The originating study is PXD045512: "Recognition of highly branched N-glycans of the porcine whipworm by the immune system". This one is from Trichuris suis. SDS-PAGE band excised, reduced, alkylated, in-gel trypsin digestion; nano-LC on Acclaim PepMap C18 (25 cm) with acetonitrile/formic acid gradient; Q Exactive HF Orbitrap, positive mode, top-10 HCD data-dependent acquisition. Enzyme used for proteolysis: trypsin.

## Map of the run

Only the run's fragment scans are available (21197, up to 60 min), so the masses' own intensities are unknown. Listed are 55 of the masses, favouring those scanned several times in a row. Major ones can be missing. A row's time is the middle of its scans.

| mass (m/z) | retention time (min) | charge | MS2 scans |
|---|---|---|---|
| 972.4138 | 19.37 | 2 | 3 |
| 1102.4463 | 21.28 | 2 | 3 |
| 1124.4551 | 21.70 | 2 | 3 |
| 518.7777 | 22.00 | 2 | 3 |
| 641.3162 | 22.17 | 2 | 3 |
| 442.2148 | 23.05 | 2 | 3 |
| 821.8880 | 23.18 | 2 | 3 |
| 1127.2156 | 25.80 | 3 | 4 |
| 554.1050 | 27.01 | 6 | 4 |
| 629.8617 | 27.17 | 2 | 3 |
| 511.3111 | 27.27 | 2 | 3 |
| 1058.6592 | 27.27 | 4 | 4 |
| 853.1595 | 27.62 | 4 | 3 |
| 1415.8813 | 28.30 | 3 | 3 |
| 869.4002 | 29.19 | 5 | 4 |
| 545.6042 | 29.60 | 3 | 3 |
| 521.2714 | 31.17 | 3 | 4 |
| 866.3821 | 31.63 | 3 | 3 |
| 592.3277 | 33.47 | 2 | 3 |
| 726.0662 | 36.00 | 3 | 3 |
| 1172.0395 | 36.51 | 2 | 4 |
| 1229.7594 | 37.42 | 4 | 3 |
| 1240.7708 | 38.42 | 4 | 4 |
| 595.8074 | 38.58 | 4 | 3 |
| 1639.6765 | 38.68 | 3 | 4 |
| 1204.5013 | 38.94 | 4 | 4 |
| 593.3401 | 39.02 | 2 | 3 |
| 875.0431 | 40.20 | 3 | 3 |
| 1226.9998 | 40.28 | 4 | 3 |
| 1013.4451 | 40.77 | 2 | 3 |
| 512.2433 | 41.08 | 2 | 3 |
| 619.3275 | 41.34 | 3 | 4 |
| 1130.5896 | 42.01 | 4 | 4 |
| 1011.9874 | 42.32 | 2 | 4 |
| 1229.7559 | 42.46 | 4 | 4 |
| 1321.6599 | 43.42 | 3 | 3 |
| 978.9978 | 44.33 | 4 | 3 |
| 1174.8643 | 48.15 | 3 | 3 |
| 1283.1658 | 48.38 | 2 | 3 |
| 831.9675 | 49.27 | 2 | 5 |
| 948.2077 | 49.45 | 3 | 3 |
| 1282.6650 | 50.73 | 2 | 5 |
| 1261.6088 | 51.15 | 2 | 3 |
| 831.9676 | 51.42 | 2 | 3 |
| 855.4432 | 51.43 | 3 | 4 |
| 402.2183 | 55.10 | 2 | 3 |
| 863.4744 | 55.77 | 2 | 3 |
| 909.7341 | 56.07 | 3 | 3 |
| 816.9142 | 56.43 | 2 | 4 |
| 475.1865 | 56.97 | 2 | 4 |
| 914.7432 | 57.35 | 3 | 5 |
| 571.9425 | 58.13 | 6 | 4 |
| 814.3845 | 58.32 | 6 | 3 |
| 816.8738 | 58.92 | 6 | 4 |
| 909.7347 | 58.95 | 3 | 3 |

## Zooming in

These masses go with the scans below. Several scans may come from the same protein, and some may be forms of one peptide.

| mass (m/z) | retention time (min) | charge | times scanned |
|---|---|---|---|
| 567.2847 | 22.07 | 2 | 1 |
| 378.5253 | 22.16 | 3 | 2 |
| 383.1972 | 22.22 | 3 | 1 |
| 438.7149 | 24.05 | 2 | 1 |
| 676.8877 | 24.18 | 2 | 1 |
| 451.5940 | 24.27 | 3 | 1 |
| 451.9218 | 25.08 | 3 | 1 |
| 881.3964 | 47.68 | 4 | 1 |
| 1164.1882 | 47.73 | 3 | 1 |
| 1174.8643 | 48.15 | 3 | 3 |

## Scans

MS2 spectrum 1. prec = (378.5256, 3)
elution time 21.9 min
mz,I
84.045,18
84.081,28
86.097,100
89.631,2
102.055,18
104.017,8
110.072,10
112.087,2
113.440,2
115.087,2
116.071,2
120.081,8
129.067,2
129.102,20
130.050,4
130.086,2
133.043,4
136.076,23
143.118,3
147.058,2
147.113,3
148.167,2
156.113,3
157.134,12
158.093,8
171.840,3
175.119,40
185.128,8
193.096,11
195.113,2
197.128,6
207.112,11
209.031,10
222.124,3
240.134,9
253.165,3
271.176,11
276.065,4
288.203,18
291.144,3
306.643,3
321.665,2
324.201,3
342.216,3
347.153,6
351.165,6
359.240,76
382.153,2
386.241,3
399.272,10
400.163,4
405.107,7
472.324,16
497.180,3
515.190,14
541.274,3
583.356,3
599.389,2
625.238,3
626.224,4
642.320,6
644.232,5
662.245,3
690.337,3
Fragment assignments: [(175.119, "y1"), (288.203, "y2"), (359.240, "y3"), (472.324, "y4"), (662.245, "b5"), (158.093, "y1-NH3"), (271.176, "y2-NH3"), (342.216, "y3-NH3"), (583.356, "y5-H2O"), (240.134, "b2-H2O"), (400.163, "b3-H2O"), (515.190, "b4-H2O"), (644.232, "b5-H2O"), (102.055, "a1"), (157.134, "IA-CO internal"), (185.128, "IA internal"), (276.065, "C(cam)D internal"), (405.107, "C(cam)DE internal"), (84.045, "immonium E-H2O"), (84.081, "immonium K-NH3"), (86.097, "immonium L/I"), (112.087, "immonium R-NH3"), (133.043, "immonium C(cam)")]
Ranking:
1. EKC(cam)DEIALR, probability 0.99

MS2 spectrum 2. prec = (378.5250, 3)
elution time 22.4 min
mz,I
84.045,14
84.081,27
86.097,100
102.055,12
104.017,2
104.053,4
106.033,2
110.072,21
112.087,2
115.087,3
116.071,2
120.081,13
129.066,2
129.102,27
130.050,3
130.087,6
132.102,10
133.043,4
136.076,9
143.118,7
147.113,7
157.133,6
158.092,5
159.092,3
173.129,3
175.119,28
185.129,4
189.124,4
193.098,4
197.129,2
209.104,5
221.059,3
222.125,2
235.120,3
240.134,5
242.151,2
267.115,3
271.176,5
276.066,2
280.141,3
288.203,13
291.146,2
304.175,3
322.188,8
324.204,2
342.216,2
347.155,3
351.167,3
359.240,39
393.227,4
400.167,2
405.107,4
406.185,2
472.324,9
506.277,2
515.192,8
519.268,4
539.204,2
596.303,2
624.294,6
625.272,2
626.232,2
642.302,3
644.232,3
Same precursor as scan 1. Shared peaks include scan 1's y1, y2, y3 and y4.
Fragment assignments: [(175.119, "y1"), (288.203, "y2"), (359.240, "y3"), (472.324, "y4"), (158.092, "y1-NH3"), (271.176, "y2-NH3"), (342.216, "y3-NH3"), (240.134, "b2-H2O"), (400.167, "b3-H2O"), (515.192, "b4-H2O"), (644.232, "b5-H2O"), (102.055, "a1"), (157.133, "IA-CO internal"), (185.129, "IA internal"), (276.066, "C(cam)D internal"), (405.107, "C(cam)DE internal"), (84.045, "immonium E-H2O"), (84.081, "immonium K-NH3"), (86.097, "immonium L/I"), (112.087, "immonium R-NH3"), (133.043, "immonium C(cam)")]
Ranking:
1. EKC(cam)DEIALR, probability 0.99

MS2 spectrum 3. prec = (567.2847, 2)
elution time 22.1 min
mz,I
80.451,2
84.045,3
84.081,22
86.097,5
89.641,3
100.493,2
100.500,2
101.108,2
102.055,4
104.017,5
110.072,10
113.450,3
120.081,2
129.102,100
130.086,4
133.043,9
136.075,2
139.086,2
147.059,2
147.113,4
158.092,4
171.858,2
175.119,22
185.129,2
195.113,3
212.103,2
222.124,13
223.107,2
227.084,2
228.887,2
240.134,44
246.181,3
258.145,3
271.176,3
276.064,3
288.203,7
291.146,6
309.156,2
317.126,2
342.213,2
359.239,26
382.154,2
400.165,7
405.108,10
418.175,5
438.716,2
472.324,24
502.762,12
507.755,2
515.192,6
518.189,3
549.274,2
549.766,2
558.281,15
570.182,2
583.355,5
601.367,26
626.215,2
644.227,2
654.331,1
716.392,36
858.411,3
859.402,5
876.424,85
The same neutral mass as scan 1, in a different charge state and at about the same time. Recurring here: that scan's y1, y2, y3 and y4.
Fragment assignments: [(175.119, "y1"), (288.203, "y2"), (359.239, "y3"), (472.324, "y4"), (601.367, "y5"), (716.392, "y6"), (876.424, "y7"), (438.716, "y7++"), (502.762, "y8++"), (258.145, "b2"), (418.175, "b3"), (158.092, "y1-NH3"), (271.176, "y2-NH3"), (342.213, "y3-NH3"), (583.355, "y5-H2O"), (858.411, "y7-H2O"), (859.402, "y7-NH3"), (240.134, "b2-H2O"), (400.165, "b3-H2O"), (515.192, "b4-H2O"), (102.055, "a1"), (558.281, "prec-H2O++"), (185.129, "IA internal"), (276.064, "C(cam)D internal"), (405.108, "C(cam)DE internal"), (518.189, "C(cam)DEI internal"), (84.045, "immonium E-H2O"), (84.081, "immonium K-NH3"), (86.097, "immonium L/I"), (101.108, "immonium K"), (133.043, "immonium C(cam)")]
Ranking:
1. EKC(cam)DEIALR, probability 0.99

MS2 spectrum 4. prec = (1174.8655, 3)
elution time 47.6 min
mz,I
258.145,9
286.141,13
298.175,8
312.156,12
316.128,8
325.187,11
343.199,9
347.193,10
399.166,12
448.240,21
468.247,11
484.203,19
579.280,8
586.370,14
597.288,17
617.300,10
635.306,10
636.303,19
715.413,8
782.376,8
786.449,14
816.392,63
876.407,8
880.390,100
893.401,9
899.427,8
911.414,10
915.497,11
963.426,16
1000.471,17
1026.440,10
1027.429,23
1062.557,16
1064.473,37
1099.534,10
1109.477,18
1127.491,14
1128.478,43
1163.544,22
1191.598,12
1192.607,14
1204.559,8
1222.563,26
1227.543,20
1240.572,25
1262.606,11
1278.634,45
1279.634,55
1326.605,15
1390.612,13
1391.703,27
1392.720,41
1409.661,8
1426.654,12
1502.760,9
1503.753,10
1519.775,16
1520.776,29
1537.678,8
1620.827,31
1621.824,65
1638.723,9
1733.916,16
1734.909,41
Fragment assignments: [(347.193, "y3"), (448.240, "y4"), (579.280, "y5"), (636.303, "y6"), (880.390, "y8"), (1027.429, "y9"), (1128.478, "y10"), (1227.543, "y11"), (1390.612, "y12"), (1537.678, "y13"), (343.199, "b4"), (635.306, "b6"), (782.376, "b7"), (911.414, "b8"), (1026.440, "b9"), (1127.491, "b10"), (1240.572, "b11"), (1426.654, "b12"), (258.145, "y2-H2O"), (816.392, "y8-CH4SO"), (963.426, "y9-CH4SO"), (1064.473, "y10-CH4SO"), (1163.544, "y11-CH4SO"), (1326.605, "y12-CH4SO"), (325.187, "b4-H2O"), (617.300, "b6-H2O"), (893.401, "b8-H2O"), (1109.477, "b10-H2O"), (1222.563, "b11-H2O"), (1638.723, "b14-H2O")]
Ranking:
1. LGATYEFEDTLWETLTDFYVTM(ox)PM(ox)GMTAEK, probability 0.98

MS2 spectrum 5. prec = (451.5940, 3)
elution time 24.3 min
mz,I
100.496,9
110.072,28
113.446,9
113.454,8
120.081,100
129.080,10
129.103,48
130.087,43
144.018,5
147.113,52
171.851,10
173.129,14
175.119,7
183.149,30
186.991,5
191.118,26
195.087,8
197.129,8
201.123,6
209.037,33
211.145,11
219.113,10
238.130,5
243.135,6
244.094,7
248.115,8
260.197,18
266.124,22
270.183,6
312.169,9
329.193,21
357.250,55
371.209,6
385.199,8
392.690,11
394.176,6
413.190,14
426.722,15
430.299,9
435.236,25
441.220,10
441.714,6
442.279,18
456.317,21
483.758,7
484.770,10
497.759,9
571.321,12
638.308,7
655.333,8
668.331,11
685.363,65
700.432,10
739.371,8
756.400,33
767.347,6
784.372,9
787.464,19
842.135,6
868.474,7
Fragment assignments: [(147.113, "y1"), (260.197, "y2"), (357.250, "y3"), (456.317, "y4"), (266.124, "b3"), (413.190, "b4"), (655.333, "b6"), (784.372, "b7"), (392.690, "b7++"), (129.103, "y1-H2O"), (130.087, "y1-NH3"), (248.115, "b3-H2O"), (638.308, "b6-NH3"), (767.347, "b7-NH3"), (238.130, "a3"), (385.199, "a4"), (110.072, "immonium H"), (120.081, "immonium F")]
Ranking:
1. AGHFKNEIVPIK, probability 0.99

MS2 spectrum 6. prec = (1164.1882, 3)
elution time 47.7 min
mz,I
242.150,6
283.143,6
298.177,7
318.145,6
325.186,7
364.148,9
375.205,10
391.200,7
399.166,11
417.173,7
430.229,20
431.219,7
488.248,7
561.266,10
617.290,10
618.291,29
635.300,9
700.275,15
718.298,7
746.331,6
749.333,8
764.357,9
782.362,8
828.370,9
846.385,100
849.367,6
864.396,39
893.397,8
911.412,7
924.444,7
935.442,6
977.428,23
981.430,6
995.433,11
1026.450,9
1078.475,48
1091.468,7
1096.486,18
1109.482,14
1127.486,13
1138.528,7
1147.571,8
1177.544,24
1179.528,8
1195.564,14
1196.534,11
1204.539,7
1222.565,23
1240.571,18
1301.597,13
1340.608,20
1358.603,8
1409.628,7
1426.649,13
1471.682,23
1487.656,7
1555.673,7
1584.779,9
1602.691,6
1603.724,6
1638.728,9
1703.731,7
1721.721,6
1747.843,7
Compared with scan 4, the neutral mass is about 32.03 Da lighter. Shared peaks include that scan's b6, b7, b8, b9, b10, b11 and b12. Shifted by that mass: that scan's y12 to 1358.603.
Fragment assignments: [(864.396, "y8"), (995.433, "y9"), (1096.486, "y10"), (1195.564, "y11"), (1358.603, "y12"), (242.150, "b3"), (635.300, "b6"), (782.362, "b7"), (911.412, "b8"), (1026.450, "b9"), (1127.486, "b10"), (1240.571, "b11"), (1426.649, "b12"), (1555.673, "b13"), (430.229, "y4-H2O"), (431.219, "y4-NH3"), (561.266, "y5-H2O"), (618.291, "y6-H2O"), (749.333, "y7-H2O"), (846.385, "y8-H2O"), (977.428, "y9-H2O"), (1078.475, "y10-H2O"), (1177.544, "y11-H2O"), (1340.608, "y12-H2O"), (1487.656, "y13-H2O"), (1602.691, "y14-H2O"), (1703.731, "y15-H2O"), (325.186, "b4-H2O"), (488.248, "b5-H2O"), (617.290, "b6-H2O"), (764.357, "b7-H2O"), (893.397, "b8-H2O"), (1109.482, "b10-H2O"), (1222.565, "b11-H2O"), (1638.728, "b14-H2O"), (364.148, "TDF internal"), (399.166, "WET-H2O internal"), (417.173, "WET internal")]
Ranking:
1. LGATYEFEDTLWETLTDFYVTMPMGMTAEK, probability 0.90

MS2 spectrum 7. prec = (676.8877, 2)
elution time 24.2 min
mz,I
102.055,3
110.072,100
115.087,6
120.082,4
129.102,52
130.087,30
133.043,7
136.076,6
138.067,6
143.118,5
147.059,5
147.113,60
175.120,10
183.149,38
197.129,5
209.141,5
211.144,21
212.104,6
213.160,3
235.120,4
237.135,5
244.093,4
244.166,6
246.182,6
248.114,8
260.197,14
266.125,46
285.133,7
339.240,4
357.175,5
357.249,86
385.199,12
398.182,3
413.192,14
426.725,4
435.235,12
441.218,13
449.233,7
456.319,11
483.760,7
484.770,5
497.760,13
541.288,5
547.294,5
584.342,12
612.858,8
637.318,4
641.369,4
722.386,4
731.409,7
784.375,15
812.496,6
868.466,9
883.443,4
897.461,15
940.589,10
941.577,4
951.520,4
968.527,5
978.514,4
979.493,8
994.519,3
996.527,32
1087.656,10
The same neutral mass as scan 5, at another charge and at about the same time. Recurring here: scan 5's b3, b4, b7, y1, y2, y3 and y4.
Fragment assignments: [(147.113, "y1"), (260.197, "y2"), (357.249, "y3"), (456.319, "y4"), (812.496, "y7"), (940.589, "y8"), (1087.656, "y9"), (612.858, "y10++"), (641.369, "y11++"), (266.125, "b3"), (413.192, "b4"), (541.288, "b5"), (784.375, "b7"), (897.461, "b8"), (449.233, "b8++"), (996.527, "b9"), (547.294, "b10++"), (129.102, "y1-H2O"), (130.087, "y1-NH3"), (339.240, "y3-H2O"), (248.114, "b3-H2O"), (637.318, "b6-H2O"), (978.514, "b9-H2O"), (979.493, "b9-NH3"), (385.199, "a4"), (968.527, "a9"), (183.149, "PI-CO internal"), (197.129, "VP internal"), (211.144, "PI internal"), (213.160, "IV internal"), (244.093, "NE internal"), (285.133, "HF internal"), (357.175, "NEI internal"), (102.055, "immonium E"), (110.072, "immonium H"), (120.082, "immonium F")]
Ranking:
1. AGHFKNEIVPIK, probability 0.99

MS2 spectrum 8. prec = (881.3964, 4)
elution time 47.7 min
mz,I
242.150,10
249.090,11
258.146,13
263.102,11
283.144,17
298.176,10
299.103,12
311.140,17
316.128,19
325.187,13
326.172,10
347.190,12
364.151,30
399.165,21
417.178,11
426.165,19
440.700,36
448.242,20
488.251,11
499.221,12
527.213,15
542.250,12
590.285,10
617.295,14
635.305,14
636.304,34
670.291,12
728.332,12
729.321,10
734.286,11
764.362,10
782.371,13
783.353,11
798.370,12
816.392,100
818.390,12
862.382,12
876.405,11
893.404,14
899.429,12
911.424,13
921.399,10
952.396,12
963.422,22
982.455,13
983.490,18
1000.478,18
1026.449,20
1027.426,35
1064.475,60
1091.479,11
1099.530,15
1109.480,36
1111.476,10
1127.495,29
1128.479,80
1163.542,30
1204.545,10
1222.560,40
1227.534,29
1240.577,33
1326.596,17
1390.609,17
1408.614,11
The same neutral mass as scan 4, in a different charge state and at about the same time. Shared peaks include scan 4's b11, y3, y4, y6, y9, y10, y11 and y12.
Fragment assignments: [(347.190, "y3"), (448.242, "y4"), (636.304, "y6"), (440.700, "y8++"), (1027.426, "y9"), (1128.479, "y10"), (1227.534, "y11"), (1390.609, "y12"), (242.150, "b3"), (635.305, "b6"), (782.371, "b7"), (911.424, "b8"), (1026.449, "b9"), (1127.495, "b10"), (1240.577, "b11"), (258.146, "y2-H2O"), (816.392, "y8-CH4SO"), (862.382, "y8-H2O"), (1064.475, "y10-CH4SO"), (1163.542, "y11-CH4SO"), (325.187, "b4-H2O"), (488.251, "b5-H2O"), (617.295, "b6-H2O"), (764.362, "b7-H2O"), (893.404, "b8-H2O"), (1109.480, "b10-H2O"), (1222.560, "b11-H2O"), (249.090, "TM(ox) internal"), (263.102, "DF internal"), (283.144, "FY-CO internal"), (311.140, "FY internal"), (316.128, "WE internal"), (364.151, "TDF internal"), (399.165, "WET-H2O internal"), (417.178, "WET internal"), (426.165, "DFY internal"), (527.213, "TDFY internal")]
Ranking:
1. LGATYEFEDTLWETLTDFYVTM(ox)PM(ox)GMTAEK, probability 0.95

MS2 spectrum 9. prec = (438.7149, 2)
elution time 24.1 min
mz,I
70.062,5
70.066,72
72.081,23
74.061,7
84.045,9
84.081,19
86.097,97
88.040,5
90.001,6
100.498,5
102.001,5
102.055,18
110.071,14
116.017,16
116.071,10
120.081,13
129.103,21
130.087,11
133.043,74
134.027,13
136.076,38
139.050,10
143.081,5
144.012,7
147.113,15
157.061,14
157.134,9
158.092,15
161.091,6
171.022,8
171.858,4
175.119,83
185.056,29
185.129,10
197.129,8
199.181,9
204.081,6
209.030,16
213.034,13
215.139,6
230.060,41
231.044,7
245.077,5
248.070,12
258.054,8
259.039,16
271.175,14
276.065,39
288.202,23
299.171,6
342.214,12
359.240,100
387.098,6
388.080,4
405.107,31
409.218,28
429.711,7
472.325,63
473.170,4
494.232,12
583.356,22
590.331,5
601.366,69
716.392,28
Relative to scan 2, the neutral mass is about 257.14 Da lighter. Recurring here: that scan's y1, y2, y3 and y4.
Fragment assignments: [(175.119, "y1"), (288.202, "y2"), (359.240, "y3"), (472.325, "y4"), (601.366, "y5"), (716.392, "y6"), (276.065, "b2"), (405.107, "b3"), (158.092, "y1-NH3"), (271.175, "y2-NH3"), (342.214, "y3-NH3"), (583.356, "y5-H2O"), (258.054, "b2-H2O"), (387.098, "b3-H2O"), (133.043, "a1"), (248.070, "a2"), (429.711, "prec-H2O++"), (157.134, "IA-CO internal"), (185.129, "IA internal"), (245.077, "DE internal"), (84.045, "immonium E-H2O"), (86.097, "immonium L/I"), (88.040, "immonium D"), (102.055, "immonium E")]
Ranking:
1. C(cam)DEIALR, probability 0.99

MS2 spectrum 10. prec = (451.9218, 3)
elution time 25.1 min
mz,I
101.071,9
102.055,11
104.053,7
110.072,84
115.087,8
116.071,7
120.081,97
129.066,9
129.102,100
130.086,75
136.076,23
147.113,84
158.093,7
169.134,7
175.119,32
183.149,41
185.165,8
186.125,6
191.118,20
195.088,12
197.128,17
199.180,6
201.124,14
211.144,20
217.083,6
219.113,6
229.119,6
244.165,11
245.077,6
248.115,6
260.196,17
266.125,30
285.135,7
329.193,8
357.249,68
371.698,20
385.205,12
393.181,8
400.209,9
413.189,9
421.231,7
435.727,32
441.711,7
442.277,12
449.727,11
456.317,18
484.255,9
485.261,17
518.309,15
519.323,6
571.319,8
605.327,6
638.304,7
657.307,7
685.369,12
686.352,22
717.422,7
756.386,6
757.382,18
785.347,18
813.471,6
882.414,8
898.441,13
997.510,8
Relative to scan 7, this peptide measures about 0.98 Da heavier. Recurring here: that scan's b3, b4, y1, y2, y3 and y4. Shifted by that mass, divided by the ion's charge: scan 7's b8 to 898.441, b8++ to 449.727, b9 to 997.510, y7 to 813.471.
Fragment assignments: [(147.113, "y1"), (260.196, "y2"), (357.249, "y3"), (456.317, "y4"), (813.471, "y7"), (129.066, "b2"), (266.125, "b3"), (413.189, "b4"), (393.181, "b7++"), (898.441, "b8"), (449.727, "b8++"), (997.510, "b9"), (129.102, "y1-H2O"), (130.086, "y1-NH3"), (248.115, "b3-H2O"), (638.304, "b6-H2O"), (101.071, "a2"), (169.134, "VP-CO internal"), (183.149, "PI-CO internal"), (195.088, "GH internal"), (197.128, "VP internal"), (211.144, "PI internal"), (217.083, "N(deam)E-CO internal"), (245.077, "N(deam)E internal"), (285.135, "HF internal"), (102.055, "immonium E"), (110.072, "immonium H"), (120.081, "immonium F")]
Ranking:
1. AGHFKN(deam)EIVPIK, probability 0.98

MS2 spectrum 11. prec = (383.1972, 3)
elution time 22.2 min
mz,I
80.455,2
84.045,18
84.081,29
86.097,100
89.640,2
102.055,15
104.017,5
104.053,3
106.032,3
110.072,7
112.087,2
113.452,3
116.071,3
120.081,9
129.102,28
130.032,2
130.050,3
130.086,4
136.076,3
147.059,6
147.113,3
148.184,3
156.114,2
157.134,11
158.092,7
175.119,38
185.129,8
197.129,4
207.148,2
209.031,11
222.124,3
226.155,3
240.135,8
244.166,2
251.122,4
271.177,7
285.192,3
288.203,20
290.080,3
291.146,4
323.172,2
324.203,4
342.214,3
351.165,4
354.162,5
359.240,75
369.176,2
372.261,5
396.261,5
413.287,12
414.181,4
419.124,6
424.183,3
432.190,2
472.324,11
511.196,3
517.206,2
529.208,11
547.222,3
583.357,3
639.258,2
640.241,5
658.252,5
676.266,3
Against scan 1, the neutral mass is about 14.01 Da heavier. The peaks in common include scan 1's y1, y2, y3 and y4. Moved by the same mass: that scan's b5 to 676.266.
Fragment assignments: [(175.119, "y1"), (288.203, "y2"), (359.240, "y3"), (472.324, "y4"), (432.190, "b3"), (547.222, "b4"), (676.266, "b5"), (158.092, "y1-NH3"), (271.177, "y2-NH3"), (342.214, "y3-NH3"), (583.357, "y5-H2O"), (240.135, "b2-H2O"), (414.181, "b3-H2O"), (529.208, "b4-H2O"), (658.252, "b5-H2O"), (102.055, "a1"), (157.134, "IA-CO internal"), (185.129, "IA internal"), (290.080, "C(pam)D internal"), (419.124, "C(pam)DE internal"), (84.045, "immonium E-H2O"), (84.081, "immonium K-NH3"), (86.097, "immonium L/I"), (112.087, "immonium R-NH3")]
Ranking:
1. EKC(pam)DEIALR, probability 0.75
2. something unlisted, probability 0.25

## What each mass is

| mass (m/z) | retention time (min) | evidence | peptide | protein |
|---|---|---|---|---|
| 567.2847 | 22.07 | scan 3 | EKC(cam)DEIALR | Acetyl-CoA C-acetyltransferase (A0A085NEL3) |
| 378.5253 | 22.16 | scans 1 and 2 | EKC(cam)DEIALR | Acetyl-CoA C-acetyltransferase (A0A085NEL3) |
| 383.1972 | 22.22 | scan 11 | EKC(pam)DEIALR (uncertain) | Acetyl-CoA C-acetyltransferase (A0A085NEL3), if the peptide is right |
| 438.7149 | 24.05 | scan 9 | C(cam)DEIALR | Acetyl-CoA C-acetyltransferase (A0A085NEL3) |
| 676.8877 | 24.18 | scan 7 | AGHFKNEIVPIK | Acetyl-CoA C-acetyltransferase (A0A085NEL3) |
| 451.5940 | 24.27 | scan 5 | AGHFKNEIVPIK | Acetyl-CoA C-acetyltransferase (A0A085NEL3) |
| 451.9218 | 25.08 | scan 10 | AGHFKN(deam)EIVPIK | Acetyl-CoA C-acetyltransferase (A0A085NEL3) |
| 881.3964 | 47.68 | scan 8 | LGATYEFEDTLWETLTDFYVTM(ox)PM(ox)GMTAEK | Acetyl-CoA C-acetyltransferase (A0A085NEL3) |
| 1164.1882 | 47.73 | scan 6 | LGATYEFEDTLWETLTDFYVTMPMGMTAEK | Acetyl-CoA C-acetyltransferase (A0A085NEL3) |
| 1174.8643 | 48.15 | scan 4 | LGATYEFEDTLWETLTDFYVTM(ox)PM(ox)GMTAEK | Acetyl-CoA C-acetyltransferase (A0A085NEL3) |

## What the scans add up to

- Scans 1, 2, 3, 4, 5, 6, 7, 8, 9 and 10: 4 peptides of Acetyl-CoA C-acetyltransferase (M513_10372, A0A085NEL3). These scans cover residues 138-167, 177-185 and 196-207 of its 397 residues. Scan 11 may belong here too.